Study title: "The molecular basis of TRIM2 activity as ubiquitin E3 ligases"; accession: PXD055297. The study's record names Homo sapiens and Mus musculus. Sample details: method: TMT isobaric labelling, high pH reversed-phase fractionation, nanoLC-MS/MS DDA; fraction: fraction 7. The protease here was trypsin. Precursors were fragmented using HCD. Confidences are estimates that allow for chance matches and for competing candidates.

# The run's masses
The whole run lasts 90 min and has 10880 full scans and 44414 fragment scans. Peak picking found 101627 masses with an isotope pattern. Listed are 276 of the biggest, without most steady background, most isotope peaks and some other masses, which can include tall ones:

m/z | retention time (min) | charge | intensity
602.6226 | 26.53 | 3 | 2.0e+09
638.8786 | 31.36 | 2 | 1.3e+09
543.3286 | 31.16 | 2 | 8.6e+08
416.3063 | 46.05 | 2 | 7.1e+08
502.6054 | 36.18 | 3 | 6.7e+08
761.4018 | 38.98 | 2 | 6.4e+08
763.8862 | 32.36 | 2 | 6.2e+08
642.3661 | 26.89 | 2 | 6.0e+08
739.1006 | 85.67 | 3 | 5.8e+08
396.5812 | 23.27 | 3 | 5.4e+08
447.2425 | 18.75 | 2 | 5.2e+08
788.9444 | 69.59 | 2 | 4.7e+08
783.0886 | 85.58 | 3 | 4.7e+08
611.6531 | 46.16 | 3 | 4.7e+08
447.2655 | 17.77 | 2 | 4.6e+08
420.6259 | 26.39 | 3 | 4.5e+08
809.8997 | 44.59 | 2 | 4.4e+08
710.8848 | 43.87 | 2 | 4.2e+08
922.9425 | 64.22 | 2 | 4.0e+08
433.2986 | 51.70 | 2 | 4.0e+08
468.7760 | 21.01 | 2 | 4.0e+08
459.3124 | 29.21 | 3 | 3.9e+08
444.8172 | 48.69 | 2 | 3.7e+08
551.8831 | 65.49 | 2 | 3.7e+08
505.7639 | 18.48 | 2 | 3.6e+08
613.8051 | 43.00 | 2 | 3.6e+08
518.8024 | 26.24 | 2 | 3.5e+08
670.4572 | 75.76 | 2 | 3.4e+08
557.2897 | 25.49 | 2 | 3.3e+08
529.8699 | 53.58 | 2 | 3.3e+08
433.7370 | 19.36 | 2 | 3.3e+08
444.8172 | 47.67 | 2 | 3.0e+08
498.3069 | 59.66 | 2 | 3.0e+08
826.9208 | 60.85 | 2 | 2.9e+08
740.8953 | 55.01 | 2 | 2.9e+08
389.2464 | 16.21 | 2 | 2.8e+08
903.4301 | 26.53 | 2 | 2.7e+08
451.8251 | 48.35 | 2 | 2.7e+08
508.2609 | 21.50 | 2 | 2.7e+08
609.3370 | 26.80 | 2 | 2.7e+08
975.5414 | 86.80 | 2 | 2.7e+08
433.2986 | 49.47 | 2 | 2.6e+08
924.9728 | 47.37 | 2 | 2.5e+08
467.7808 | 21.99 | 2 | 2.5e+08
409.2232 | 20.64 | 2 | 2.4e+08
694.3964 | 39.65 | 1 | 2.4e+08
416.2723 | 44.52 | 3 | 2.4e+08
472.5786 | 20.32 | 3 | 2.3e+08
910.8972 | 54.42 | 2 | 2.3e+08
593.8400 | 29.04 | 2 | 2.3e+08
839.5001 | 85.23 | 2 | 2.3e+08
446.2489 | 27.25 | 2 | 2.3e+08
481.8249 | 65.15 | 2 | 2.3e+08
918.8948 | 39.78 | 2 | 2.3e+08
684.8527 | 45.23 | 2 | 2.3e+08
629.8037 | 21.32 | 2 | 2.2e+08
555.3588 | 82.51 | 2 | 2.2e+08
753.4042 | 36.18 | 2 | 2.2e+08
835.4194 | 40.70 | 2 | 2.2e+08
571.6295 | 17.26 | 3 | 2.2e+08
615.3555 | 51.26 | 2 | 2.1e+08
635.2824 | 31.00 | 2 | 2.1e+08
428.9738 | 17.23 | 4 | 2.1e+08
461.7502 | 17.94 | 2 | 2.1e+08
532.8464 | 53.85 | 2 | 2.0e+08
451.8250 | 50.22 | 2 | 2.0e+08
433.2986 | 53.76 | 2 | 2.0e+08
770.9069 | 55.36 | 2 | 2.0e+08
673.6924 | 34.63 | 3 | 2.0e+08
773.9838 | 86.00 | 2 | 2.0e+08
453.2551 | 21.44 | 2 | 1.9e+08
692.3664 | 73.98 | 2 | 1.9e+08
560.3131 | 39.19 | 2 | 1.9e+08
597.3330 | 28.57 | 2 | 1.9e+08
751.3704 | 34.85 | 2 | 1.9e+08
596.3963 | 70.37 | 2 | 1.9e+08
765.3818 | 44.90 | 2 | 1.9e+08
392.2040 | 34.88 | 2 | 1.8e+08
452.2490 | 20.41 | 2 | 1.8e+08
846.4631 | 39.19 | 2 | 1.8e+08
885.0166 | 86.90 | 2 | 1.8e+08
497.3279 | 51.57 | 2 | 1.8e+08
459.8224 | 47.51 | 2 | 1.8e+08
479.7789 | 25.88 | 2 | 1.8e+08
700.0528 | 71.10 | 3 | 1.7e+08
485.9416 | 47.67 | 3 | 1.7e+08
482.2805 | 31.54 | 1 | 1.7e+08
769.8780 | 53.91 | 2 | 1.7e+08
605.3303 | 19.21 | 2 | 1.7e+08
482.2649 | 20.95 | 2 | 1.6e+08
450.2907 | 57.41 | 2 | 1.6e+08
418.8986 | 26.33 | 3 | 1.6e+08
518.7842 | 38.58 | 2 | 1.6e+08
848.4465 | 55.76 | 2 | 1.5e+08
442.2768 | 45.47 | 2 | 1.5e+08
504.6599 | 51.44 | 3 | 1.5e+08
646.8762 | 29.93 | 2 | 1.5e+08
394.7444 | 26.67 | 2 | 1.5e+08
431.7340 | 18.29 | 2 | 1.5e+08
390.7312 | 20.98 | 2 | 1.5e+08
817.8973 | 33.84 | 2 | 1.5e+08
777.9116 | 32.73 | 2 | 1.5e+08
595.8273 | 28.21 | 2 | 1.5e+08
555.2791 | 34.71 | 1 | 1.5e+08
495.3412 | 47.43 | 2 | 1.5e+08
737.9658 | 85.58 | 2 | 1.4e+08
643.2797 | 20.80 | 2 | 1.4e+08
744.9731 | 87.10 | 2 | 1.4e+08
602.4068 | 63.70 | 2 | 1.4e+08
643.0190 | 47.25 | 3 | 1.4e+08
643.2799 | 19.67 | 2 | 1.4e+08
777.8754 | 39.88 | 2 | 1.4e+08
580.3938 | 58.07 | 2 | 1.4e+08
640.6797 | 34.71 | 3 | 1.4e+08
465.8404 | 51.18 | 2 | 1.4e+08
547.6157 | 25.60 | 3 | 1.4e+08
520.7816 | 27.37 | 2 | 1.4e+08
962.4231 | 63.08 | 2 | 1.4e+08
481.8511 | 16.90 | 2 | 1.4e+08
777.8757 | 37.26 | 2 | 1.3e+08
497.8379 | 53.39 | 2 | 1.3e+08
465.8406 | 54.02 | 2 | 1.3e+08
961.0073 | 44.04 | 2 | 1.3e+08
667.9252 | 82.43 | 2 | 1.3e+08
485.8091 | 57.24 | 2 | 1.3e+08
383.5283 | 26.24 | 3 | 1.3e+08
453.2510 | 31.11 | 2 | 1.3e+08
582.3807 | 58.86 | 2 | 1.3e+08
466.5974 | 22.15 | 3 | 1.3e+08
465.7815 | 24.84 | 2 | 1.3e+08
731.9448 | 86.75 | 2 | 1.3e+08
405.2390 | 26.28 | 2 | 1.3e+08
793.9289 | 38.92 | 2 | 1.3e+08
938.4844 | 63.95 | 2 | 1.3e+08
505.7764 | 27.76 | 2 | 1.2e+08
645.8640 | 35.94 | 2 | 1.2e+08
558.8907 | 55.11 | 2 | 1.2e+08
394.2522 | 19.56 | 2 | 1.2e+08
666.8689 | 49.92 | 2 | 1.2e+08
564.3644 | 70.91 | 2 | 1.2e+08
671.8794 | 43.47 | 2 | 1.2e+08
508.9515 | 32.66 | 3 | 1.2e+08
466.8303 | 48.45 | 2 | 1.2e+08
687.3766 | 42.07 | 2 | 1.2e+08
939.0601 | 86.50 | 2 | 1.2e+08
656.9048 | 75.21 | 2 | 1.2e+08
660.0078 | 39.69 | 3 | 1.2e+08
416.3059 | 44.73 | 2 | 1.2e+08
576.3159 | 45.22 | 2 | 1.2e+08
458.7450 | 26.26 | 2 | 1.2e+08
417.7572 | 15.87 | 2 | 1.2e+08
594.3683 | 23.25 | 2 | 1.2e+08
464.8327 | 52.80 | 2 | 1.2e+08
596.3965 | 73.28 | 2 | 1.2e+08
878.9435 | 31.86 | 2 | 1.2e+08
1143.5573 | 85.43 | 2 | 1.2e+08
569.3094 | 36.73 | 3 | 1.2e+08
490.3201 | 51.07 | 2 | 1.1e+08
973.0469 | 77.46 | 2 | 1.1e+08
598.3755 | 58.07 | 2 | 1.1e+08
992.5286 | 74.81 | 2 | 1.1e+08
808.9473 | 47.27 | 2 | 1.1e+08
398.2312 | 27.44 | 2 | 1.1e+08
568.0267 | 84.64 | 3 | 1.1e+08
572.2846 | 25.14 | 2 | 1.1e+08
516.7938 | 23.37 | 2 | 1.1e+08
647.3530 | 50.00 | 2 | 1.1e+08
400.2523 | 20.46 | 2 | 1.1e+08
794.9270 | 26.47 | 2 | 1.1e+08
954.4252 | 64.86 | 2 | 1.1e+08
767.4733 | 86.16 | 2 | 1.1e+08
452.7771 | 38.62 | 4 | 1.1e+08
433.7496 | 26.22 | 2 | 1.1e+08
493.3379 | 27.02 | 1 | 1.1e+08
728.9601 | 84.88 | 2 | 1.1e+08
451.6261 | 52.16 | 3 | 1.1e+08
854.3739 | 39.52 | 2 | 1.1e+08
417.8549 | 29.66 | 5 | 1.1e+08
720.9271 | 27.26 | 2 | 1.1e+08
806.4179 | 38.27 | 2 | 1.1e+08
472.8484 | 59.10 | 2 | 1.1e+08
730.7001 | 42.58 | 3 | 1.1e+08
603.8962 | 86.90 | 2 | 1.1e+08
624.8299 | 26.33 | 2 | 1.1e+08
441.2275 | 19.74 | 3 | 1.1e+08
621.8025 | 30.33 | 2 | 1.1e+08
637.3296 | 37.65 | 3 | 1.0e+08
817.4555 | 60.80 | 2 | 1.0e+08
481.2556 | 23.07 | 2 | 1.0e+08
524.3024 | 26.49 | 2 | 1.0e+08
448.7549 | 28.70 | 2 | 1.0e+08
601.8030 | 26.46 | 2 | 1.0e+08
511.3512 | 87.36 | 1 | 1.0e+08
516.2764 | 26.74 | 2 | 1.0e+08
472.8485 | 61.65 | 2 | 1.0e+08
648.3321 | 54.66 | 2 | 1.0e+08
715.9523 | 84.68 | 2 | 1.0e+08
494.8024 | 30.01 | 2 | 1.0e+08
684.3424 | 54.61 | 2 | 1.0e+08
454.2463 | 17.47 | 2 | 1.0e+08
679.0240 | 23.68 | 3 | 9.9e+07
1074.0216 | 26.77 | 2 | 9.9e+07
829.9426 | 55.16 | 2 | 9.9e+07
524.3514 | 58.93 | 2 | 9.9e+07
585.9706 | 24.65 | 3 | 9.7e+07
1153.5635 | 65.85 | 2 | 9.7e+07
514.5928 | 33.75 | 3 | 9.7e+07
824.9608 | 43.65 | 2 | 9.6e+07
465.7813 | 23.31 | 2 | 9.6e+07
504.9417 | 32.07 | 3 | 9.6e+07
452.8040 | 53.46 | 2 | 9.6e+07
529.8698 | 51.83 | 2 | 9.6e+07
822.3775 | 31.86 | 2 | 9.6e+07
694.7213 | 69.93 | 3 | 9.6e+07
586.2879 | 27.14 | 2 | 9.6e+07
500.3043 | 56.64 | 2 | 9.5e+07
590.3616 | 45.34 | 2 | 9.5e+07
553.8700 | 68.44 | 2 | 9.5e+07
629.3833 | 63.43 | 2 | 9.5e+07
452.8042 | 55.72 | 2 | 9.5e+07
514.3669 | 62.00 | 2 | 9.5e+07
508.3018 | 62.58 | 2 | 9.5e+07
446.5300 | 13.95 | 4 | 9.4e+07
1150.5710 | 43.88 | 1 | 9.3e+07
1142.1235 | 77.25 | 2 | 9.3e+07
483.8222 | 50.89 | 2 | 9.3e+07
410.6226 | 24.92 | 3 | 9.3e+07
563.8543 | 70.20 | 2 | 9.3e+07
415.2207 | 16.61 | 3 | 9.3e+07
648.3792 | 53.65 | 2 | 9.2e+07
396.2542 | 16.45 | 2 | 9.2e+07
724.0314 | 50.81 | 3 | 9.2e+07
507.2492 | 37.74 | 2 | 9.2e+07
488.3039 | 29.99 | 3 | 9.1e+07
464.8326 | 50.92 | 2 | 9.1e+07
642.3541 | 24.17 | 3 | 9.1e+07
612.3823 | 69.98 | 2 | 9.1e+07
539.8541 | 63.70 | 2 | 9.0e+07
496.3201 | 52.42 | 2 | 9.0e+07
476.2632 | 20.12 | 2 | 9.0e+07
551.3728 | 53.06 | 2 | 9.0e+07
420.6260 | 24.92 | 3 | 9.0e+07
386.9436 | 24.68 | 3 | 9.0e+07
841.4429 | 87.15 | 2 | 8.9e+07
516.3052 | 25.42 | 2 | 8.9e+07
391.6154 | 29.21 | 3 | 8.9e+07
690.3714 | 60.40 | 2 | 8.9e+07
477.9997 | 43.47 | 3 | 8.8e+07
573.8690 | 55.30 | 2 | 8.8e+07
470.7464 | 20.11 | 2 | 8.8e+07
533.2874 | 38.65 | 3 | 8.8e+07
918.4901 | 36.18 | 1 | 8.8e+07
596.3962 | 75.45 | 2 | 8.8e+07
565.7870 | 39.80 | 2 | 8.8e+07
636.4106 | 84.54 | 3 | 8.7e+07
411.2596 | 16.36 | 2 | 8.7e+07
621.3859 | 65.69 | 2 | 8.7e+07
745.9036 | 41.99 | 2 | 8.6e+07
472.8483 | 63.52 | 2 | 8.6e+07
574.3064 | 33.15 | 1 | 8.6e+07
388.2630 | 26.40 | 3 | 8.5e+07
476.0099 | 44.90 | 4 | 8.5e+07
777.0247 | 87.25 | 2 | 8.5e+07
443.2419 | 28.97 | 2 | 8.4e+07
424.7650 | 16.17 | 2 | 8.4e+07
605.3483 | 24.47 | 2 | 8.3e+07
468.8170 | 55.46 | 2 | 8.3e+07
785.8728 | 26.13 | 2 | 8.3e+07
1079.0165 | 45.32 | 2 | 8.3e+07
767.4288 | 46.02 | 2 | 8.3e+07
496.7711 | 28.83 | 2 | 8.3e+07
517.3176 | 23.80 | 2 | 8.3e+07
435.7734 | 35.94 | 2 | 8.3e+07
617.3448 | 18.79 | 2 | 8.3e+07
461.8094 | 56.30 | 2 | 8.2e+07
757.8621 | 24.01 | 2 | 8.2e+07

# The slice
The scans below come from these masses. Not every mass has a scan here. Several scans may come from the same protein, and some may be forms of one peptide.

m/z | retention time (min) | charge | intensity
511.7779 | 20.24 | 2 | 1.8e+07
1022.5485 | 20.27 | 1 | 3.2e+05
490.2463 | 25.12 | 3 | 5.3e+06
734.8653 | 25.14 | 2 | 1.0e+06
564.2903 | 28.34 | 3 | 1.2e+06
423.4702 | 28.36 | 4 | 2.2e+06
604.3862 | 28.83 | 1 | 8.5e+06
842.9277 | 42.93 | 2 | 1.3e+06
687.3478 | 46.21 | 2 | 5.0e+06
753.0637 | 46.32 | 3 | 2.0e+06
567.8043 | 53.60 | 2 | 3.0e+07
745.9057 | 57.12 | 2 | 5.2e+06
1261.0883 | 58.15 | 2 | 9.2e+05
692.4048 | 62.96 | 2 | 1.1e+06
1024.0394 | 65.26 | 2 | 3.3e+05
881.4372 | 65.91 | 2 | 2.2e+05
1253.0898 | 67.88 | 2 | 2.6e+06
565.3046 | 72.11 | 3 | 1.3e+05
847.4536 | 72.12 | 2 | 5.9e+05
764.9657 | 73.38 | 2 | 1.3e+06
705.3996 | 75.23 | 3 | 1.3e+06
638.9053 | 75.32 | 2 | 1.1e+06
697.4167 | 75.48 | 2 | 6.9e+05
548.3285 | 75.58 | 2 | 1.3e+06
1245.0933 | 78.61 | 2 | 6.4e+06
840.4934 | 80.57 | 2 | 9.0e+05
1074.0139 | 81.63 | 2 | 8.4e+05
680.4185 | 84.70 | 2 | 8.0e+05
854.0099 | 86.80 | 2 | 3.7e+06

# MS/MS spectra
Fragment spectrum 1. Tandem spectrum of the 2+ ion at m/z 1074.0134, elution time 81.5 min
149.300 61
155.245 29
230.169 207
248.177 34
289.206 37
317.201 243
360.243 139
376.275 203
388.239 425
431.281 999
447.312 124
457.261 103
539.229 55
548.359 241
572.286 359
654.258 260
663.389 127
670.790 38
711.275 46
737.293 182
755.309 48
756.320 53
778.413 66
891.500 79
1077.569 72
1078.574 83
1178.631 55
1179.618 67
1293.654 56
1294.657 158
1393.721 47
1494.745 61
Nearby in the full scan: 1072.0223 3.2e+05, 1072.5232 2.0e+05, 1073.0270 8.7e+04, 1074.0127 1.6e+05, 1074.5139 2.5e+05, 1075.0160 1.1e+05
Shortlist:
  (tmt)-SAC(triox)DTVDTWLDDTAK(tmt)	90%
Protein: Cytoplasmic dynein 1 heavy chain 1 (Dync1h1, Q9JHU4)
Fragment assignments:
y1+ 376.275
y2+ 447.312
y3+ 548.359
y4+ 663.389
y5+ 778.413
y6+ 891.500
y7+ 1077.569
y8+ 1178.631
y9+ 1293.654
b1+ 317.201
b2+ 388.239
b3+ 539.229
b4+ 654.258
b5+ 755.309
b5-H2O+ 737.293
a1+ 289.206
a2+ 360.243
cleaved tag 230.169
y7+ isotope 1078.574

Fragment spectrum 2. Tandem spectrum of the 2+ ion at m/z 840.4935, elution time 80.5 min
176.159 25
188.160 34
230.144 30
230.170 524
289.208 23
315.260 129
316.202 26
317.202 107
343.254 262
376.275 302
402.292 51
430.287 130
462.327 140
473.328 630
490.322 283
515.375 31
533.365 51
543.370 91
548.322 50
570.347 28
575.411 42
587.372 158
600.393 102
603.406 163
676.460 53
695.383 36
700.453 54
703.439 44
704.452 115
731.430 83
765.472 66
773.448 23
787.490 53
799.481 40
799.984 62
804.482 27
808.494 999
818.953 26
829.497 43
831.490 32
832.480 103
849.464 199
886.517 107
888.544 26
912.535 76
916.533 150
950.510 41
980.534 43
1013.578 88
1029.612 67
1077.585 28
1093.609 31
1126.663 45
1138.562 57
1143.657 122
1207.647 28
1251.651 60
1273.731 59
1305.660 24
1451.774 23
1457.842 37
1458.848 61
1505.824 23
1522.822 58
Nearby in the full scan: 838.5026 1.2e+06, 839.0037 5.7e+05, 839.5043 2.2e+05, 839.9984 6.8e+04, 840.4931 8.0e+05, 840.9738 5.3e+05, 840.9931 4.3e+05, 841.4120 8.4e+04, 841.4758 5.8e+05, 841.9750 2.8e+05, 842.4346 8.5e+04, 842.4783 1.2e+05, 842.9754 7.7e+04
Shortlist:
  (tmt)-LFLTM(ox)EINPK(tmt)	99%
Protein: Cytoplasmic dynein 1 heavy chain 1 (Dync1h1, Q9JHU4)
Fragment assignments:
y1+ 376.275
y2+ 473.328
y3+ 587.372
y4+ 700.453
y5+ 829.497
y7+ 1077.585
b1+ 343.254
b2+ 490.322
b3+ 603.406
b4+ 704.452
b6+ 980.534
b7+ 1093.609
b8+ 1207.647
y3-NH3+ 570.347
y6-CH4SO+ 912.535
y7-CH4SO+ 1013.578
y8-CH4SO+ 1126.663
y9-CH4SO+ 1273.731
b5-CH4SO+ 787.490
b6-CH4SO+ 916.533
b7-CH4SO+ 1029.612
b8-CH4SO+ 1143.657
a1+ 315.260
a2+ 462.327
a3+ 575.411
a4+ 676.460
p-CH4SO++ 808.494
p-H2O++ 831.490
cleaved tag 230.170

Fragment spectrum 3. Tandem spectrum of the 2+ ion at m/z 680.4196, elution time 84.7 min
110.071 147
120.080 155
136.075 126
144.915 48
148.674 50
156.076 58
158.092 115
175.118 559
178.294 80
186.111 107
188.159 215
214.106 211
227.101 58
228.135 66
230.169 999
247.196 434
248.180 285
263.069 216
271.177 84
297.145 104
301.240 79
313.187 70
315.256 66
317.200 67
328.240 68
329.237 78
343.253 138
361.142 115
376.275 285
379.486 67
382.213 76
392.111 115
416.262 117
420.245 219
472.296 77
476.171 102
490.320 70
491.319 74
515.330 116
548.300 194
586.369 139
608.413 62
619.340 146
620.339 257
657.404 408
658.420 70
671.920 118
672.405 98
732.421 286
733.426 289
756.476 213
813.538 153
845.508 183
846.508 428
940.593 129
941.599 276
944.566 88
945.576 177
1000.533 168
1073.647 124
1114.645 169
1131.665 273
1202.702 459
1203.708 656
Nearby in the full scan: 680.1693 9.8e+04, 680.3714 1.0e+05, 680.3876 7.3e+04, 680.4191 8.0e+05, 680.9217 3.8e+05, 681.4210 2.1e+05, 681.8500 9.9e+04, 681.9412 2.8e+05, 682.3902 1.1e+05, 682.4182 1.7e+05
Shortlist:
  (tmt)-W(kyn)QALLVQIR	90%
Protein: Cytoplasmic dynein 1 heavy chain 1 (Dync1h1, Q9JHU4)
Fragment assignments:
y1+ 175.118
y3+ 416.262
y4+ 515.330
y8+ 940.593
b1+ 420.245
b2+ 548.300
b3+ 619.340
b4+ 732.421
b5+ 845.508
b6+ 944.566
y1-NH3+ 158.092
y2-NH3+ 271.177
cleaved tag 230.169

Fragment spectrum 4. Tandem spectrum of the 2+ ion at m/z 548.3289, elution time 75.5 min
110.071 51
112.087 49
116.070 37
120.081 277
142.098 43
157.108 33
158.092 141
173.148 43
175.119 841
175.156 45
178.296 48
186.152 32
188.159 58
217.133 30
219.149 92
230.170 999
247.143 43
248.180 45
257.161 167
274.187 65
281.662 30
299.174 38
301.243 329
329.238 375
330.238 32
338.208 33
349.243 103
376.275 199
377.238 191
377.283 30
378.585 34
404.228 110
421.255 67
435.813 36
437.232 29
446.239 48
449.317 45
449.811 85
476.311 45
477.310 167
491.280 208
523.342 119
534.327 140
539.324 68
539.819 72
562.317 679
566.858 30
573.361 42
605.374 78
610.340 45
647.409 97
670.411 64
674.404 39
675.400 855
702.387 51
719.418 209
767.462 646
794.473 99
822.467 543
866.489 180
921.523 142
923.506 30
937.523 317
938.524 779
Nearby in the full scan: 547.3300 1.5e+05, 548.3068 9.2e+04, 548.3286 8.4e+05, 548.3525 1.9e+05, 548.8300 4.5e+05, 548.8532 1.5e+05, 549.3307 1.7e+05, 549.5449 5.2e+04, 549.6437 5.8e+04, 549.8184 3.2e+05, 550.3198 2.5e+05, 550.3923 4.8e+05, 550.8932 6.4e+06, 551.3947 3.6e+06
Shortlist:
  (tmt)-FNALFVR	99%
Protein: Cytoplasmic dynein 1 heavy chain 1 (Dync1h1, Q9JHU4)
Fragment assignments:
y1+ 175.119
y2+ 274.187
y3+ 421.255
y5+ 605.374
y6+ 719.418
b1+ 377.238
b2+ 491.280
b3+ 562.317
b4+ 675.400
b5+ 822.467
y1-H2O+ 157.108
y1-NH3+ 158.092
y2-NH3+ 257.161
y3-NH3+ 404.228
y6-NH3+ 702.387
a1+ 349.243
a3+ 534.327
a4+ 647.409
a5+ 794.473
p-H2O++ 539.324
p-NH3++ 539.819
int. FV-CO 219.149
int. FV 247.143
int. NALF 446.239
R-NH3 immonium 112.087
F immonium 120.081
cleaved tag 230.170

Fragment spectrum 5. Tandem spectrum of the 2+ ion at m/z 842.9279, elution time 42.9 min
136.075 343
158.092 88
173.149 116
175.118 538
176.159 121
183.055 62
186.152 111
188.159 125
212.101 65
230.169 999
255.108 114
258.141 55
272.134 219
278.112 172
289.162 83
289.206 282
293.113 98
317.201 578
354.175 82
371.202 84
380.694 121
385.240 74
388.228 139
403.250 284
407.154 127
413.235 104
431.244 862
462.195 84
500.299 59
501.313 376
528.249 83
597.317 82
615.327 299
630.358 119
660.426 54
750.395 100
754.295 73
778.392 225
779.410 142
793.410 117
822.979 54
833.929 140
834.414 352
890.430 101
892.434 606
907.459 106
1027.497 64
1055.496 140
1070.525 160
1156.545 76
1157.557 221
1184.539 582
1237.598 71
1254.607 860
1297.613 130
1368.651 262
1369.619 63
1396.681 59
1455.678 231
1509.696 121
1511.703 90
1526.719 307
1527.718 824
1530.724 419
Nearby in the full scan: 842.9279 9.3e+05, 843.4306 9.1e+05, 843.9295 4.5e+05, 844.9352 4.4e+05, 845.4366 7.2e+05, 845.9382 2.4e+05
Shortlist:
  (tmt)-SNPSYNYEIVNR	99%
Protein: Cytoplasmic dynein 1 heavy chain 1 (Dync1h1, Q9JHU4)
Fragment assignments:
y1+ 175.118
y2+ 289.162
y3+ 388.228
y4+ 501.313
y5+ 630.358
y7+ 907.459
y8+ 1070.525
y9+ 1157.557
y10+ 1254.607
y11+ 1368.651
b1+ 317.201
b2+ 431.244
b4+ 615.327
b5+ 778.392
b6+ 892.434
b7+ 1055.496
b8+ 1184.539
b9+ 1297.613
b10+ 1396.681
y1-NH3+ 158.092
y2-NH3+ 272.134
y3-NH3+ 371.202
y7-NH3+ 890.430
b2-H2O+ 413.235
b4-H2O+ 597.317
a1+ 289.206
a2+ 403.250
a3+ 500.299
a5+ 750.395
a7+ 1027.497
a8+ 1156.545
p-H2O++ 833.929
p-NH3++ 834.414
int. NP 212.101
int. YN 278.112
int. YE 293.113
int. NYE 407.154
int. NPSY 462.195
Y immonium 136.075
cleaved tag 230.169

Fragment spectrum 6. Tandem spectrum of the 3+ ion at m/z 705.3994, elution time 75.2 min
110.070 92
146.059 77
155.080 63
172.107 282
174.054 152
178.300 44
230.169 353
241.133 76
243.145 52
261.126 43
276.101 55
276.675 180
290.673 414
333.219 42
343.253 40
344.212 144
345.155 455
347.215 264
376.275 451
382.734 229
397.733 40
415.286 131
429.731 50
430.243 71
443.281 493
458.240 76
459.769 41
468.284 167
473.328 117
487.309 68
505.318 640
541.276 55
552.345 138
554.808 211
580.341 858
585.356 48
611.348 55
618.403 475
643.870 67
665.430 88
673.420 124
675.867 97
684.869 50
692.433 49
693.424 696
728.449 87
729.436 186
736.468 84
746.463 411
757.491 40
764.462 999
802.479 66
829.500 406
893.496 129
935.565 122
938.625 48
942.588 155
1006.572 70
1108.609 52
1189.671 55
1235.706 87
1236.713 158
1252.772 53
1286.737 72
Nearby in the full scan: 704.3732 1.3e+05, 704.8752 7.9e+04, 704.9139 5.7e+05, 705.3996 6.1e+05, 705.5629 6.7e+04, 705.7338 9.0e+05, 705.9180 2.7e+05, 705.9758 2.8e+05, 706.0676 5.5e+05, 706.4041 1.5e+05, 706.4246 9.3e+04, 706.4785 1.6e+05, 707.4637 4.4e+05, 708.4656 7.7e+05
Shortlist:
  (tmt)-NVHLAPGW(kyn)LM(ox)QLEK(tmt)	90%
Protein: Cytoplasmic dynein 1 heavy chain 1 (Dync1h1, Q9JHU4)
Fragment assignments:
y1+ 376.275
y2+ 505.318
y3+ 618.403
y4+ 746.463
y5+ 893.496
y6+ 1006.572
y9++ 675.867
b1+ 344.212
b2+ 443.281
b3+ 580.341
b3++ 290.673
b4+ 693.424
b4++ 347.215
b5+ 764.462
b5++ 382.734
b7++ 459.769
b8+ 1108.609
b8++ 554.808
b9++ 611.348
b10++ 684.869
y2-H2O+ 487.309
y4-H2O+ 728.449
y4-NH3+ 729.436
y5-CH4SO+ 829.500
y8-CH4SO+ 1189.671
y9-CH4SO+ 1286.737
y9-CH4SO++ 643.870
a2+ 415.286
a3+ 552.345
a4+ 665.430
a5+ 736.468
int. PG 155.080
int. LM(ox) 261.126
int. M(ox)Q 276.101
int. PGW(kyn) 345.155
int. PGW(kyn)L 458.240
H immonium 110.070
cleaved tag 230.169

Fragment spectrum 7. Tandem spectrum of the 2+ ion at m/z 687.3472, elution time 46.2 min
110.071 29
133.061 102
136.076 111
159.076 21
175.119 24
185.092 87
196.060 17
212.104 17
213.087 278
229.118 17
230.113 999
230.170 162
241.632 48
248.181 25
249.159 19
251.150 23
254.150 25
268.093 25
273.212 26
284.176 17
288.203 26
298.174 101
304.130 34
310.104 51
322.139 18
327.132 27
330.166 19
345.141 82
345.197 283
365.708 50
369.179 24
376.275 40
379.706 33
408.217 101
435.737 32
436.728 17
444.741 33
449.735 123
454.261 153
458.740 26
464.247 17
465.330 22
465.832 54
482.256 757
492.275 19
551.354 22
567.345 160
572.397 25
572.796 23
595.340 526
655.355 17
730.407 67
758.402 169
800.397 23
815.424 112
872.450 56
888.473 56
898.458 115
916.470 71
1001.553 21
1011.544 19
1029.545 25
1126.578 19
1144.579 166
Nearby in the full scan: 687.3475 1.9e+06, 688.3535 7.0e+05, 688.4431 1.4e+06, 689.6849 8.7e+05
Shortlist:
  (tmt)-DHLYGTLDPN	99%
Protein: Cytoplasmic dynein 1 heavy chain 1 (Dync1h1, Q9JHU4)
Fragment assignments:
y1+ 133.061
y2+ 230.113
y3+ 345.141
b1+ 345.197
b2+ 482.256
b3+ 595.340
b4+ 758.402
b5+ 815.424
b5++ 408.217
b6+ 916.470
b6++ 458.740
b8+ 1144.579
b8++ 572.796
y2-H2O+ 212.104
y2-NH3+ 213.087
y3-H2O+ 327.132
b2-H2O+ 464.247
b6-H2O+ 898.458
b6-H2O++ 449.735
b7-H2O+ 1011.544
b8-H2O+ 1126.578
a2+ 454.261
a3+ 567.345
a4+ 730.407
a6+ 888.473
int. GT 159.076
int. LD 229.118
int. HL 251.150
int. YGT-H2O 304.130
int. YGT 322.139
int. TLD 330.166
H immonium 110.071
Y immonium 136.076
cleaved tag 230.170

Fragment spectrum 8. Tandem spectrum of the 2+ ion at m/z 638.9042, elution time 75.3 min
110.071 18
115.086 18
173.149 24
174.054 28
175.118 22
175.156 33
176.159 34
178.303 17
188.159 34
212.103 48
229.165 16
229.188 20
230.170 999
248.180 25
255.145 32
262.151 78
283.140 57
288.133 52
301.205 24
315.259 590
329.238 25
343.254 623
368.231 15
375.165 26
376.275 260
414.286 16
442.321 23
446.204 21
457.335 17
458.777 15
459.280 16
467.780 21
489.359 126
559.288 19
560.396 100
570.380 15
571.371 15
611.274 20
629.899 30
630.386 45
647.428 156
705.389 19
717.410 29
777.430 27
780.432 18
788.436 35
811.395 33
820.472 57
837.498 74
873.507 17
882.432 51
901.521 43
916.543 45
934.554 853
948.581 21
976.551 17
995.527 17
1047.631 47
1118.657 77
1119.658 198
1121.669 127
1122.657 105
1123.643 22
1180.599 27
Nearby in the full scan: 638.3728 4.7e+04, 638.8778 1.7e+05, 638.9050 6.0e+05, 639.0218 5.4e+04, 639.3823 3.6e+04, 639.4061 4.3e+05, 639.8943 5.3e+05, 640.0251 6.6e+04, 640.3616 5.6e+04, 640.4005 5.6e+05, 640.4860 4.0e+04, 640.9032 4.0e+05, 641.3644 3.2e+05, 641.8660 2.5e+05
Shortlist:
  (tmt)-IPW(kyn)SALK(tmt)	90%
Protein: Cytoplasmic dynein 1 heavy chain 1 (Dync1h1, Q9JHU4)
Fragment assignments:
y1+ 376.275
y2+ 489.359
y3+ 560.396
y4+ 647.428
y5+ 837.498
y6+ 934.554
y6++ 467.780
b1+ 343.254
b3+ 630.386
b4+ 717.410
y5-NH3+ 820.472
y6-H2O+ 916.543
y6-H2O++ 458.777
a1+ 315.259
p-H2O++ 629.899
int. PW(kyn) 288.133
int. PW(kyn)S 375.165
int. PW(kyn)SA 446.204
int. PW(kyn)SAL 559.288
cleaved tag 230.170
y6-H2O++ isotope 459.280

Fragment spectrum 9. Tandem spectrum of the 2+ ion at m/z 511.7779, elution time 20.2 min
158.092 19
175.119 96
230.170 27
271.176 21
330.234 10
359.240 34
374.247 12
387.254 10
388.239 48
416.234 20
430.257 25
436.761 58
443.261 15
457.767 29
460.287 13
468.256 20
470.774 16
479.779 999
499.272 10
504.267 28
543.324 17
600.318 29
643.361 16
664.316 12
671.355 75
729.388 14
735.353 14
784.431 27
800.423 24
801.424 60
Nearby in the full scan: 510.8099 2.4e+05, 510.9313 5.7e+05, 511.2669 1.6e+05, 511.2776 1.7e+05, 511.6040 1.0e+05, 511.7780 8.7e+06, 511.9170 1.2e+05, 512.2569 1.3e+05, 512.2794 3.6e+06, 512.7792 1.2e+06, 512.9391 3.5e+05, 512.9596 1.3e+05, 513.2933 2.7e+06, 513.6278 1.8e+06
Shortlist:
  (tmt)-GEM(ox)TALR	99%
Protein: Cytoplasmic dynein 1 heavy chain 1 (Dync1h1, Q9JHU4)
Fragment assignments:
y1+ 175.119
y3+ 359.240
y4+ 460.287
b2+ 416.234
b4+ 664.316
b5+ 735.353
y1-NH3+ 158.092
y2-NH3+ 271.176
y4-NH3+ 443.261
y5-CH4SO+ 543.324
b3-CH4SO+ 499.272
b4-CH4SO+ 600.318
b5-CH4SO+ 671.355
a2+ 388.239
p-CH4SO++ 479.779
cleaved tag 230.170

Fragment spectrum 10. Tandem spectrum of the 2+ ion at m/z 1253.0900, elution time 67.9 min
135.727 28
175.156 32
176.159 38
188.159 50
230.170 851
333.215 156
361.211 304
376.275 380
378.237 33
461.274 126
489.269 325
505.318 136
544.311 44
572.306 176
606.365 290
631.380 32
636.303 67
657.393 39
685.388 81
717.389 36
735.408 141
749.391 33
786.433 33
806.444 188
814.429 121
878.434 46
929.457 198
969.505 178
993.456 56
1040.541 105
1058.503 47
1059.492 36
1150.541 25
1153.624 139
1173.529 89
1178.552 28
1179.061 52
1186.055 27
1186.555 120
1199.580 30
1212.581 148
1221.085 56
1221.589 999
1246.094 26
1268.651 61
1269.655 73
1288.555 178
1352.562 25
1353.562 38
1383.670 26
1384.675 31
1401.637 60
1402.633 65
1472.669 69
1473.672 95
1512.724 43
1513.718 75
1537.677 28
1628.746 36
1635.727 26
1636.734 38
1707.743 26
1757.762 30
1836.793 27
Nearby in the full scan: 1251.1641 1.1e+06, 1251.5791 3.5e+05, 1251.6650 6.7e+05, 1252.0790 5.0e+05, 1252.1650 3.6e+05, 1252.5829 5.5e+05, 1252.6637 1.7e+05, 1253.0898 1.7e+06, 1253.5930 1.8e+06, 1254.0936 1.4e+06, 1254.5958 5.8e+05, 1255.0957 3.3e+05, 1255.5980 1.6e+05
Shortlist:
  (tmt)-MQM(ox)LEDEDDLAYAETEK(tmt)	99%
Protein: Cytoplasmic dynein 1 heavy chain 1 (Dync1h1, Q9JHU4)
Fragment assignments:
y1+ 376.275
y2+ 505.318
y3+ 606.365
y4+ 735.408
y5+ 806.444
y6+ 969.505
y7+ 1040.541
y8+ 1153.624
y9+ 1268.651
y10+ 1383.670
y11+ 1512.724
b1+ 361.211
b2+ 489.269
b3+ 636.303
b4+ 749.391
b5+ 878.434
b6+ 993.456
b9+ 1352.562
b3-CH4SO+ 572.306
b4-CH4SO+ 685.388
b5-CH4SO+ 814.429
b6-CH4SO+ 929.457
b7-CH4SO+ 1058.503
b8-CH4SO+ 1173.529
b9-CH4SO+ 1288.555
b10-CH4SO+ 1401.637
b11-CH4SO+ 1472.669
b12-CH4SO+ 1635.727
a1+ 333.215
a2+ 461.274
p-CH4SO++ 1221.085
cleaved tag 230.170
y9+ isotope 1269.655
b9+ isotope 1353.562
y10+ isotope 1384.675
b10-CH4SO+ isotope 1402.633
b11-CH4SO+ isotope 1473.672
y11+ isotope 1513.718
b12-CH4SO+ isotope 1636.734

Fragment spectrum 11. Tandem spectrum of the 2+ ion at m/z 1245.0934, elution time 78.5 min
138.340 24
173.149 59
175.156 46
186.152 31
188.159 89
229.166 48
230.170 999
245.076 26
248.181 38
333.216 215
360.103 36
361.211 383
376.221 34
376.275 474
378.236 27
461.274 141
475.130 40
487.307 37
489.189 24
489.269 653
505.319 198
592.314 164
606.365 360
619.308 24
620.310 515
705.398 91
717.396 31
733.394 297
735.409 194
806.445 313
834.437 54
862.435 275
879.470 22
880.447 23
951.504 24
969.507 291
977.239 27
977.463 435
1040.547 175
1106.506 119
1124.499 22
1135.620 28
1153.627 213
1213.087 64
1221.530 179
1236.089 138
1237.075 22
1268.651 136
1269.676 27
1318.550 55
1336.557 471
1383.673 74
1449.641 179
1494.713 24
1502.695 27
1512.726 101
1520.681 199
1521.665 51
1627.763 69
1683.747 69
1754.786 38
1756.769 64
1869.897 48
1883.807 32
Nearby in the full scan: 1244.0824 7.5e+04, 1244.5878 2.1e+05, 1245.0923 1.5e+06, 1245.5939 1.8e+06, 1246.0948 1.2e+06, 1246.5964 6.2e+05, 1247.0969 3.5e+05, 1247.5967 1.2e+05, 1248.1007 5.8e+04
Relative to scan 10, the neutral mass is about 15.99 Da lighter. Recurring here: scan 10's y4+, y5+, y6+, y7+, y8+, y9+, y10+ and y11+. Moved by the same mass: that scan's b3+ to 620.310, b4+ to 733.394, b5+ to 862.435, b6+ to 977.463, b9+ to 1336.557.
Shortlist:
  (tmt)-MQMLEDEDDLAYAETEK(tmt)	99%
Protein: Cytoplasmic dynein 1 heavy chain 1 (Dync1h1, Q9JHU4)
Fragment assignments:
y1+ 376.275
y2+ 505.319
y3+ 606.365
y4+ 735.409
y5+ 806.445
y6+ 969.507
y7+ 1040.547
y8+ 1153.627
y9+ 1268.651
y10+ 1383.673
y11+ 1512.726
y12+ 1627.763
b1+ 361.211
b2+ 489.269
b3+ 620.310
b4+ 733.394
b5+ 862.435
b6+ 977.463
b7+ 1106.506
b8+ 1221.530
b9+ 1336.557
b10+ 1449.641
b11+ 1520.681
b12+ 1683.747
b13+ 1754.786
b14+ 1883.807
y2-H2O+ 487.307
y4-H2O+ 717.396
y6-H2O+ 951.504
y8-H2O+ 1135.620
y11-H2O+ 1494.713
b9-H2O+ 1318.550
a1+ 333.216
a2+ 461.274
a3+ 592.314
a4+ 705.398
a5+ 834.437
p-H2O++ 1236.089
int. ED 245.076
int. DED 360.103
int. DEDD 475.130
cleaved tag 230.170

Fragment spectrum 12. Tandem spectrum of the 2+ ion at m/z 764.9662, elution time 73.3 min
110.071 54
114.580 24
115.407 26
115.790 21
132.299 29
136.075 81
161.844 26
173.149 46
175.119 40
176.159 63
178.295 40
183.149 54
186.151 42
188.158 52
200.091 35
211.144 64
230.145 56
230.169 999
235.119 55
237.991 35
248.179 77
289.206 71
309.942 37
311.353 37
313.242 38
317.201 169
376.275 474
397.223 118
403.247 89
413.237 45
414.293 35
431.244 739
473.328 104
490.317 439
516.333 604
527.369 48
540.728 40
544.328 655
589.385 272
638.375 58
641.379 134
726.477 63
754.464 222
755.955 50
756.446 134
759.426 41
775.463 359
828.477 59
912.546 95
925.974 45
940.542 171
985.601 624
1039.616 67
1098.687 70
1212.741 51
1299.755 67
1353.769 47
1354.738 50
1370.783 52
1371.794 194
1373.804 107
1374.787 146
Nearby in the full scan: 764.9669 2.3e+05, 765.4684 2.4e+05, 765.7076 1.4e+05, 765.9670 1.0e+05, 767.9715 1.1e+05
Shortlist:
  (tmt)-SNLPIWVNK(tmt)	99%
Protein: Cytoplasmic dynein 1 heavy chain 1 (Dync1h1, Q9JHU4)
Fragment assignments:
y1+ 376.275
y2+ 490.317
y3+ 589.385
y4+ 775.463
y6+ 985.601
y7+ 1098.687
b1+ 317.201
b2+ 431.244
b3+ 544.328
b4+ 641.379
b5+ 754.464
b6+ 940.542
b7+ 1039.616
b2-H2O+ 413.237
a1+ 289.206
a2+ 403.247
a3+ 516.333
a6+ 912.546
p-H2O++ 755.955
p-NH3++ 756.446
int. LP-CO 183.149
int. LP 211.144
int. PIW 397.223
cleaved tag 230.169

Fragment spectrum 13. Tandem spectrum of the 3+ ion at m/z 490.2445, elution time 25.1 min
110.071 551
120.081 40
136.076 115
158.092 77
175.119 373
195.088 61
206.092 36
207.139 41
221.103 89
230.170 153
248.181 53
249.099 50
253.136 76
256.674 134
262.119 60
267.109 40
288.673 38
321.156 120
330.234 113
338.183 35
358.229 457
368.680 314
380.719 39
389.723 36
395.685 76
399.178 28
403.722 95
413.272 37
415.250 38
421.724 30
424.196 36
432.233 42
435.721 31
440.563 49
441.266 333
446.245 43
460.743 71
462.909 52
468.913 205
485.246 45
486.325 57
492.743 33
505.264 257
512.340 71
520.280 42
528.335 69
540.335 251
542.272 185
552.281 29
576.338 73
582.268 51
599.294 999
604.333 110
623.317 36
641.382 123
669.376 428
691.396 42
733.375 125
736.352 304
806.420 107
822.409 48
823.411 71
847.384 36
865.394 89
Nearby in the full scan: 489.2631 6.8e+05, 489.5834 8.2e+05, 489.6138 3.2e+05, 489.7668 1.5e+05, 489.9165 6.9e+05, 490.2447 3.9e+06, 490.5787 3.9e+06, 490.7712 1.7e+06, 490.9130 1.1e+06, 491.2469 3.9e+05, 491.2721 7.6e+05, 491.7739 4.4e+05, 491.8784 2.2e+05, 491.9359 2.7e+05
Shortlist:
  (tmt)-QM(ox)VEHGGFYR	99%
Protein: Cytoplasmic dynein 1 heavy chain 1 (Dync1h1, Q9JHU4)
Fragment assignments:
y1+ 175.119
y2+ 338.183
y3+ 485.246
y4+ 542.272
y5+ 599.294
y6+ 736.352
y6++ 368.680
y7+ 865.394
b1+ 358.229
b2+ 505.264
b3+ 604.333
b4+ 733.375
b5++ 435.721
b7++ 492.743
y1-NH3+ 158.092
y2-NH3+ 321.156
y5-NH3+ 582.268
y7-H2O+ 847.384
y7-H2O++ 424.196
b2-CH4SO+ 441.266
b3-CH4SO+ 540.335
b4-CH4SO+ 669.376
a1+ 330.234
a3+ 576.338
p-CH4SO+++ 468.913
int. HG 195.088
int. EH-H2O 249.099
int. GGF 262.119
int. EH 267.109
int. HGGF 399.178
H immonium 110.071
F immonium 120.081
Y immonium 136.076
cleaved tag 230.170

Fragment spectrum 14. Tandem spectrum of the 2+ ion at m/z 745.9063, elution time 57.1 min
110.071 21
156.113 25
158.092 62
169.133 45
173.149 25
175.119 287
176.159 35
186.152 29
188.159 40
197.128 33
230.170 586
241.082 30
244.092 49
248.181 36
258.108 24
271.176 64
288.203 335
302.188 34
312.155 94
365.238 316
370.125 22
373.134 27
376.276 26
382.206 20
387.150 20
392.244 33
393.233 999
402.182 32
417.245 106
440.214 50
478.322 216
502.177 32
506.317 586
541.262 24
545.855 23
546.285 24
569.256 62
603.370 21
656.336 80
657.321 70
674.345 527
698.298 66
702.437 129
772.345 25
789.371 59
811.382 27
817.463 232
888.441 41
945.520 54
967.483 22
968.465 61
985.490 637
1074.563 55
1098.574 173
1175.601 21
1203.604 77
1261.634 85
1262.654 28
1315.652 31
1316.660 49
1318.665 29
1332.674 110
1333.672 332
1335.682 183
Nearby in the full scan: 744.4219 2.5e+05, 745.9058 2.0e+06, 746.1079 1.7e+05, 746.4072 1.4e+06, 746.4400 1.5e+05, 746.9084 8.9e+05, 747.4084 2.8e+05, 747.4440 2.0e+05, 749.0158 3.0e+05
Shortlist:
  (tmt)-YIPVDQEELR	99%
Protein: Cytoplasmic dynein 1 heavy chain 1 (Dync1h1, Q9JHU4)
Fragment assignments:
y1+ 175.119
y2+ 288.203
y3+ 417.245
y4+ 546.285
y5+ 674.345
y6+ 789.371
y7+ 888.441
y8+ 985.490
y9+ 1098.574
b1+ 393.233
b2+ 506.317
b3+ 603.370
b4+ 702.437
b5+ 817.463
b6+ 945.520
b7+ 1074.563
b8+ 1203.604
y1-NH3+ 158.092
y2-NH3+ 271.176
y5-H2O+ 656.336
y5-NH3+ 657.321
y6-NH3+ 772.345
y8-H2O+ 967.483
y8-NH3+ 968.465
a1+ 365.238
a2+ 478.322
int. PV-CO 169.133
int. PV 197.128
int. DQ 244.092
int. QE 258.108
int. PVD 312.155
int. DQE 373.134
int. QEE 387.150
int. PVDQ 440.214
int. DQEE 502.177
int. PVDQE 569.256
int. PVDQEE 698.298
cleaved tag 230.170

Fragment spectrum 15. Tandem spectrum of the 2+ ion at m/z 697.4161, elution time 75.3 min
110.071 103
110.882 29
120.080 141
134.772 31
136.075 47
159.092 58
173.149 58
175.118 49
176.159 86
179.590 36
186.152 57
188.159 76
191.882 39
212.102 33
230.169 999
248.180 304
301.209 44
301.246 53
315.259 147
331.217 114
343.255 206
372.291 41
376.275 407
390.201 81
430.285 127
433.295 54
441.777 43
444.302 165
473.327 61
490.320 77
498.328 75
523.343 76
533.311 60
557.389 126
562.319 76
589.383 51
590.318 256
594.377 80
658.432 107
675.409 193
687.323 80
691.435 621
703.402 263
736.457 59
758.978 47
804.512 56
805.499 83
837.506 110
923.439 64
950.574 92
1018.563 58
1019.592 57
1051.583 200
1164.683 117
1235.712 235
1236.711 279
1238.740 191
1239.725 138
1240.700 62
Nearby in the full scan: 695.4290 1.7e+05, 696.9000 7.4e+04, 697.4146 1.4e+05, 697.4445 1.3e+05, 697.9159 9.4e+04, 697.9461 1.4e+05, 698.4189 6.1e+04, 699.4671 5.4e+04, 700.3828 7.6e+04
Shortlist:
  (tmt)-LSC(cam)LPAFK(tmt)	99%
Protein: Cytoplasmic dynein 1 heavy chain 1 (Dync1h1, Q9JHU4)
Fragment assignments:
y1+ 376.275
y2+ 523.343
y3+ 594.377
y4+ 691.435
y5+ 804.512
y7+ 1051.583
b1+ 343.255
b2+ 430.285
b3+ 590.318
b4+ 703.402
b7+ 1018.563
a1+ 315.259
a3+ 562.319
a4+ 675.409
F immonium 120.080
cleaved tag 230.169
Probably mixed in: (tmt)-TLITFVNK(tmt), charge 2, m/z 697.44; its peaks: b2+ 444.302, y2+ 490.320, b3+ 557.389, b4+ 658.432, y4+ 736.457, b5+ 805.499, y5+ 837.506

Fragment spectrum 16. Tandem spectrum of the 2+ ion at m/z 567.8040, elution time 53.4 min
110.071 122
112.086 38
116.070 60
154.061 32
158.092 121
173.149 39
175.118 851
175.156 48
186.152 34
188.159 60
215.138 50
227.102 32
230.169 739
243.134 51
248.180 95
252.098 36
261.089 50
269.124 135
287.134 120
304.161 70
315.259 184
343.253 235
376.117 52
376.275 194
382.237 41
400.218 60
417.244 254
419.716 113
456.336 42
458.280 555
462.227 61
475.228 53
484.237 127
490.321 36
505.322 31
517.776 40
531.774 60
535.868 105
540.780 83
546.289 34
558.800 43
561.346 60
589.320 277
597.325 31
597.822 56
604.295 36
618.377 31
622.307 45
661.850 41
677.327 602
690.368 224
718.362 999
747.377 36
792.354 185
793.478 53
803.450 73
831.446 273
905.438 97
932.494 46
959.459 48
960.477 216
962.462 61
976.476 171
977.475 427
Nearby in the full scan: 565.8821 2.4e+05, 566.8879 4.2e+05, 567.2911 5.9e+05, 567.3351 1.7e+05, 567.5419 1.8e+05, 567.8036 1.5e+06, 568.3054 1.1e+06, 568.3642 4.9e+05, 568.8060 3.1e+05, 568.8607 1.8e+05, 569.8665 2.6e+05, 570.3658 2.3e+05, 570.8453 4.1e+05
Shortlist:
  (tmt)-LDMEIER	99%
Protein: Cytoplasmic dynein 1 heavy chain 1 (Dync1h1, Q9JHU4)
Fragment assignments:
y1+ 175.118
y2+ 304.161
y3+ 417.244
y4+ 546.289
y5+ 677.327
y6+ 792.354
b1+ 343.253
b2+ 458.280
b3+ 589.320
b4+ 718.362
b5+ 831.446
y1-NH3+ 158.092
y2-NH3+ 287.134
y3-NH3+ 400.218
a1+ 315.259
a4+ 690.368
a5+ 803.450
p-H2O++ 558.800
int. EI-CO 215.138
int. EI 243.134
int. ME 261.089
int. DME 376.117
R-NH3 immonium 112.086
cleaved tag 230.169

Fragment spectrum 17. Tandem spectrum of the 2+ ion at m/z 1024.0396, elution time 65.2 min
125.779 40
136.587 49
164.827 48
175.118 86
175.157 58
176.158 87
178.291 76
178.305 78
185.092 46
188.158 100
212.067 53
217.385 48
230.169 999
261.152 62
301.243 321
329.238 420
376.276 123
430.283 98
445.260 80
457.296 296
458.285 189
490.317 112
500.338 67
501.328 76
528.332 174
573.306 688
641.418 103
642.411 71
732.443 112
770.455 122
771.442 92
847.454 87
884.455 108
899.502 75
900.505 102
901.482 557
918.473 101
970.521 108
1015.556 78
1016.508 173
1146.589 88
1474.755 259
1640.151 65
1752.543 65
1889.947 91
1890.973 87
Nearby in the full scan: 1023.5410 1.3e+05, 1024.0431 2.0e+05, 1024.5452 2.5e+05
Shortlist:
  (tmt)-VEDPTFLN(deam)QLQSGVNR	99%
Protein: Cytoplasmic dynein 1 heavy chain 1 (Dync1h1, Q9JHU4)
Fragment assignments:
y1+ 175.118
y8+ 901.482
y9+ 1016.508
y13+ 1474.755
b1+ 329.238
b3+ 573.306
b6+ 918.473
b8+ 1146.589
y8-NH3+ 884.455
a1+ 301.243
a2+ 430.283
cleaved tag 230.169

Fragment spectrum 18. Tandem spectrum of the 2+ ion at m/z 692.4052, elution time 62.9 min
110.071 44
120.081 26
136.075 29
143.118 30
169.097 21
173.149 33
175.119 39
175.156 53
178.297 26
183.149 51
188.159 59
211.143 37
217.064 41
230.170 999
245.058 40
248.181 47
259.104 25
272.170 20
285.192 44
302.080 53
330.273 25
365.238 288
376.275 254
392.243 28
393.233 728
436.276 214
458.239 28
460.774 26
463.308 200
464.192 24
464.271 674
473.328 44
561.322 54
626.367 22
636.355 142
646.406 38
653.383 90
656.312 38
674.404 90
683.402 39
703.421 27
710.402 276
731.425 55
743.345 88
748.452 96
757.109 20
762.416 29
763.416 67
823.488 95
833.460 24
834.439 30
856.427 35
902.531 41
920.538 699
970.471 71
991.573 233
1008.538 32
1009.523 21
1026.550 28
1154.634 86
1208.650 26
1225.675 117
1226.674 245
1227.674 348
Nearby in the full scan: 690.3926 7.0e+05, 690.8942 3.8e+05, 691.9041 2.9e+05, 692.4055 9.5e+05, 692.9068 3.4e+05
Shortlist:
  (tmt)-YAPLGW(kyn)SK(tmt)	90%
Protein: Cytoplasmic dynein 1 heavy chain 1 (Dync1h1, Q9JHU4)
Fragment assignments:
y1+ 376.275
y2+ 463.308
y3+ 653.383
y4+ 710.402
y5+ 823.488
y6+ 920.538
y6++ 460.774
y7+ 991.573
b1+ 393.233
b2+ 464.271
b3+ 561.322
b4+ 674.404
b5+ 731.425
b7+ 1008.538
y3-NH3+ 636.355
y6-H2O+ 902.531
a1+ 365.238
a2+ 436.276
p-H2O++ 683.402
int. AP 169.097
int. PL-CO 183.149
int. PL 211.143
int. PLGW(kyn) 458.239
Y immonium 136.075
cleaved tag 230.170

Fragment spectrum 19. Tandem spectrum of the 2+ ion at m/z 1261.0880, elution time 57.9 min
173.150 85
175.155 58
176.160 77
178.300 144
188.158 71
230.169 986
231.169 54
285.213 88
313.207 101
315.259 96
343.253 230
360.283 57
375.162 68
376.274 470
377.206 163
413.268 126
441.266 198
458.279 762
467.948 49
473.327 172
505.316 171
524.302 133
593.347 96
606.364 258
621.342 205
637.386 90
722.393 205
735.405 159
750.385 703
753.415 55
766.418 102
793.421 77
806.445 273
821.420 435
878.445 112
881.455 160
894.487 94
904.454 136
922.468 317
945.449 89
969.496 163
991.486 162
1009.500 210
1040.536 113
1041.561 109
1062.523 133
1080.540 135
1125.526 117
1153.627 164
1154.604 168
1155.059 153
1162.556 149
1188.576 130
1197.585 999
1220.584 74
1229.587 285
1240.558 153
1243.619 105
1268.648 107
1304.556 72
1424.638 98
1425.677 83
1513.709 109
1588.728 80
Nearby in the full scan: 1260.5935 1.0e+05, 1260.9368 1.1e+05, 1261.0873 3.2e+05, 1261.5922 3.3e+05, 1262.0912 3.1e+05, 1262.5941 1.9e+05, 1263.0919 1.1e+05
Relative to scan 10, the neutral mass is about 16.00 Da heavier. The peaks in common include scan 10's y2+, y3+, y4+, y5+, y6+, y7+, y8+ and y9+. Shifted by that mass: that scan's b1+ to 377.206.
Shortlist:
  (tmt)-M(ox)QM(ox)LEDEDDLAYAETEK(tmt)	99%
Protein: Cytoplasmic dynein 1 heavy chain 1 (Dync1h1, Q9JHU4)
Fragment assignments:
y1+ 376.274
y2+ 505.316
y3+ 606.364
y4+ 735.405
y5+ 806.445
y6+ 969.496
y7+ 1040.536
y8+ 1153.627
y9+ 1268.648
b1+ 377.206
b2-CH4SO+ 441.266
b6-CH4SO+ 945.449
cleaved tag 230.169

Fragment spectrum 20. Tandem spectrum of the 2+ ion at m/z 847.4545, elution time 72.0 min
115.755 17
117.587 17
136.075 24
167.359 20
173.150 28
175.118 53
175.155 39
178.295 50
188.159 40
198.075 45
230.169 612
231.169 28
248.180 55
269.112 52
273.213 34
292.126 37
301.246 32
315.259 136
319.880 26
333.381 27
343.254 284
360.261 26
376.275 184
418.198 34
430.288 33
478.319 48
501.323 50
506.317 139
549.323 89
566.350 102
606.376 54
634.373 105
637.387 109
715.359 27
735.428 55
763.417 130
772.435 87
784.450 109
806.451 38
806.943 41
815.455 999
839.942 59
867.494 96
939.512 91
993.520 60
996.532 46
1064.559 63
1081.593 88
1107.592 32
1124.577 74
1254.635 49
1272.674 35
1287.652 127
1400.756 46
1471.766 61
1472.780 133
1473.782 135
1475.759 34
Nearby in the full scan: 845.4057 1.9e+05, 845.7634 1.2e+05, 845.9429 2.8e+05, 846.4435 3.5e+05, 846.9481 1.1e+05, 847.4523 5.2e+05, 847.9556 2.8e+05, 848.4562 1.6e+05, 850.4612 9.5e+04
Shortlist:
  (tmt)-LYQEM(ox)FAW(kyn)K(tmt)	90%
Protein: Cytoplasmic dynein 1 heavy chain 1 (Dync1h1, Q9JHU4)
Fragment assignments:
y1+ 376.275
y2+ 566.350
y3+ 637.387
y4+ 784.450
b1+ 343.254
b2+ 506.317
b3+ 634.373
b4+ 763.417
y2-NH3+ 549.323
y5-CH4SO+ 867.494
y6-CH4SO+ 996.532
y8-CH4SO+ 1287.652
b6-CH4SO+ 993.520
b7-CH4SO+ 1064.559
b8-CH4SO+ 1254.635
a1+ 315.259
a2+ 478.319
a3+ 606.376
a4+ 735.428
p-CH4SO++ 815.455
Y immonium 136.075
cleaved tag 230.169

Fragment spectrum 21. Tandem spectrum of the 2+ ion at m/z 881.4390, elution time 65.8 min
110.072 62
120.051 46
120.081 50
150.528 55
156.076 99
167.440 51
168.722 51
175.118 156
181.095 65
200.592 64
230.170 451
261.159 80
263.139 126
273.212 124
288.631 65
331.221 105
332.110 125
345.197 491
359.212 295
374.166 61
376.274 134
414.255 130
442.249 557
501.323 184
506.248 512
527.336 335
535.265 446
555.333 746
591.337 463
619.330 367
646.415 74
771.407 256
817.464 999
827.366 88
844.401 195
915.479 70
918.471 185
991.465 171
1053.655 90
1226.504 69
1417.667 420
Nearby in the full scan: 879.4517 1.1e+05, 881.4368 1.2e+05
Shortlist:
  (tmt)-DPTVEFPPDLC(cam)SR	75%
Protein: Cytoplasmic dynein 1 heavy chain 1 (Dync1h1, Q9JHU4), if the peptide is right
Fragment assignments:
y1+ 175.118
y4+ 535.265
y7+ 844.401
y8+ 991.465
y12+ 1417.667
b1+ 345.197
b2+ 442.249
b5+ 771.407
b6+ 918.471
y7-NH3+ 827.366
a2+ 414.255
F immonium 120.081
cleaved tag 230.170

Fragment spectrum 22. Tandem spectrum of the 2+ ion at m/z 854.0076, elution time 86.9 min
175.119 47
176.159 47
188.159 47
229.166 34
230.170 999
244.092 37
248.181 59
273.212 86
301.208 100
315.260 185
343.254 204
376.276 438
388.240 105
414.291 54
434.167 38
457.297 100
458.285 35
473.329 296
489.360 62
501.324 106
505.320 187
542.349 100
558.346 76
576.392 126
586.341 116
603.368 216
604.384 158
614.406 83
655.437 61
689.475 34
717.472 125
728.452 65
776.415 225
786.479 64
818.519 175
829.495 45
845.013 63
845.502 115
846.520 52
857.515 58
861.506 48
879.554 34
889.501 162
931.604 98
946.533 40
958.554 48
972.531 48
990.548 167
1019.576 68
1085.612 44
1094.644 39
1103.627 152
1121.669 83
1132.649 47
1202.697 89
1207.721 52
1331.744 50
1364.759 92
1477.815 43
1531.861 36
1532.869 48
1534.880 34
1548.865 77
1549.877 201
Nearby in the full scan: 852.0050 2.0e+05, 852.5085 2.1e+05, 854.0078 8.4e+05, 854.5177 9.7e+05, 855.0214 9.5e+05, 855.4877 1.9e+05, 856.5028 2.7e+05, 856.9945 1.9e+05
Shortlist:
  (tmt)-INEW(kyn)LTLVEK(tmt)	90%
Protein: Cytoplasmic dynein 1 heavy chain 1 (Dync1h1, Q9JHU4)
Fragment assignments:
y1+ 376.276
y2+ 505.320
y3+ 604.384
y4+ 717.472
y5+ 818.519
y6+ 931.604
y7+ 1121.669
y9+ 1364.759
b1+ 343.254
b2+ 457.297
b3+ 586.341
b4+ 776.415
b5+ 889.501
b6+ 990.548
b7+ 1103.627
b8+ 1202.697
b9+ 1331.744
b6-H2O+ 972.531
b7-H2O+ 1085.612
a1+ 315.260
a3+ 558.346
a5+ 861.506
p-H2O++ 845.013
p-NH3++ 845.502
int. NE 244.092
int. NEW(kyn) 434.167
cleaved tag 230.170

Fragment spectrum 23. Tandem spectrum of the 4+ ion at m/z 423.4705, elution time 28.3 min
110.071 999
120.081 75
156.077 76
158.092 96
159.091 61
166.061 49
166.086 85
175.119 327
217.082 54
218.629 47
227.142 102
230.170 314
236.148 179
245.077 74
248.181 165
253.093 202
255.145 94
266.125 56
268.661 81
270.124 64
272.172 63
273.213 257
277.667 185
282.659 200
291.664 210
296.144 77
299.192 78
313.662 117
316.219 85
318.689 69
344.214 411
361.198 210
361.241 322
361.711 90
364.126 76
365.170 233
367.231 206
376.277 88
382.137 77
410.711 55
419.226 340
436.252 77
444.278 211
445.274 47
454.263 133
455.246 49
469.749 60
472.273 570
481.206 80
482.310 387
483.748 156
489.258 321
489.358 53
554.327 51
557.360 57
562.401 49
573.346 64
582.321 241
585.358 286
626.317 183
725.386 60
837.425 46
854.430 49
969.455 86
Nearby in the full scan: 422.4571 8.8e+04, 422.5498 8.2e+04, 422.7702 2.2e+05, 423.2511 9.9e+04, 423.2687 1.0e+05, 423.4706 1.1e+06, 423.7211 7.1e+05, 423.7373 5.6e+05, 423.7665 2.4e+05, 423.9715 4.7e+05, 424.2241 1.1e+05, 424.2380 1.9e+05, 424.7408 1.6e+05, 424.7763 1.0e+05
Shortlist:
  (tmt)-NQLHDEVHQWR	99%
Protein: Neuroendocrine convertase 2 (Pcsk2, P21661)
Fragment assignments:
y1+ 175.119
y2+ 361.198
y3+ 489.258
y4+ 626.317
y4++ 313.662
y5+ 725.386
y6+ 854.430
y7+ 969.455
b1+ 344.214
b2+ 472.273
b3+ 585.358
b4++ 361.711
b5++ 419.226
b6++ 483.748
y1-NH3+ 158.092
b2-H2O+ 454.263
b2-NH3+ 455.246
b5-NH3++ 410.711
a1+ 316.219
a2+ 444.278
a3+ 557.360
int. DE-CO 217.082
int. DE 245.077
int. HD 253.093
int. HQ 266.125
int. HDE-H2O 364.126
int. HDE 382.137
int. HDEV 481.206
H immonium 110.071
W immonium 159.091
cleaved tag 230.170

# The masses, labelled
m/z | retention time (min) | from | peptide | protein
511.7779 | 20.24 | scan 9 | (tmt)-GEM(ox)TALR | Dync1h1
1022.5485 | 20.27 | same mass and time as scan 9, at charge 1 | (tmt)-GEM(ox)TALR | Dync1h1
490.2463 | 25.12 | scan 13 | (tmt)-QM(ox)VEHGGFYR | Dync1h1
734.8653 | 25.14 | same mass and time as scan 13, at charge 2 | (tmt)-QM(ox)VEHGGFYR | Dync1h1
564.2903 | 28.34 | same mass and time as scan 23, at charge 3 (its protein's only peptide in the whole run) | (tmt)-NQLHDEVHQWR | Pcsk2 (rests on one peptide)
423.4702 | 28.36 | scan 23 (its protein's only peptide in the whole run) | (tmt)-NQLHDEVHQWR | Pcsk2 (rests on one peptide)
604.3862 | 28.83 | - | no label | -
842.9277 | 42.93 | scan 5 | (tmt)-SNPSYNYEIVNR | Dync1h1
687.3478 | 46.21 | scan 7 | (tmt)-DHLYGTLDPN | Dync1h1
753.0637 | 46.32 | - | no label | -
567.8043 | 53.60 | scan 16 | (tmt)-LDMEIER | Dync1h1
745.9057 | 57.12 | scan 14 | (tmt)-YIPVDQEELR | Dync1h1
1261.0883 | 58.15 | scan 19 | (tmt)-M(ox)QM(ox)LEDEDDLAYAETEK(tmt) | Dync1h1
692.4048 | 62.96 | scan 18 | (tmt)-YAPLGW(kyn)SK(tmt) | Dync1h1
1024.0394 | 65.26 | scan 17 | (tmt)-VEDPTFLN(deam)QLQSGVNR | Dync1h1
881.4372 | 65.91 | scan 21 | (tmt)-DPTVEFPPDLC(cam)SR (uncertain) | Dync1h1, if the peptide is right
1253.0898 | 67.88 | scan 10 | (tmt)-MQM(ox)LEDEDDLAYAETEK(tmt) | Dync1h1
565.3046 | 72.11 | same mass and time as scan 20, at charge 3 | (tmt)-LYQEM(ox)FAW(kyn)K(tmt) | Dync1h1
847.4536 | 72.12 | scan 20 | (tmt)-LYQEM(ox)FAW(kyn)K(tmt) | Dync1h1
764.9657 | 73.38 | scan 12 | (tmt)-SNLPIWVNK(tmt) | Dync1h1
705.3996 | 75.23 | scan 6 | (tmt)-NVHLAPGW(kyn)LM(ox)QLEK(tmt) | Dync1h1
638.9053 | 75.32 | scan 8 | (tmt)-IPW(kyn)SALK(tmt) | Dync1h1
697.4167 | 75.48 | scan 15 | (tmt)-LSC(cam)LPAFK(tmt) | Dync1h1
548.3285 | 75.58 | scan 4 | (tmt)-FNALFVR | Dync1h1
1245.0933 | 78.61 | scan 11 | (tmt)-MQMLEDEDDLAYAETEK(tmt) | Dync1h1
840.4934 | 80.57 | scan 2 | (tmt)-LFLTM(ox)EINPK(tmt) | Dync1h1
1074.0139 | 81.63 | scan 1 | (tmt)-SAC(triox)DTVDTWLDDTAK(tmt) | Dync1h1
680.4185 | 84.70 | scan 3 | (tmt)-W(kyn)QALLVQIR | Dync1h1
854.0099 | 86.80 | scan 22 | (tmt)-INEW(kyn)LTLVEK(tmt) | Dync1h1

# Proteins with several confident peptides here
- Scans 1, 2, 3, 4, 5, 6, 7, 8, 9, 10, 11, 12, 13, 14, 15, 16, 17, 18, 19, 20 and 22: 19 peptides of Cytoplasmic dynein 1 heavy chain 1 (Dync1h1, Q9JHU4). These scans cover residues 234-249, 586-592, 892-907, 980-988, 1077-1085, 1696-1705, 2171-2177, 2260-2269, 2683-2692, 2879-2888, 3371-3382, 3936-3943, 4096-4109, 4122-4131, 4194-4201, 4212-4226, 4236-4242 and 4344-4360 of its 4644 residues. Scan 21 may belong here too.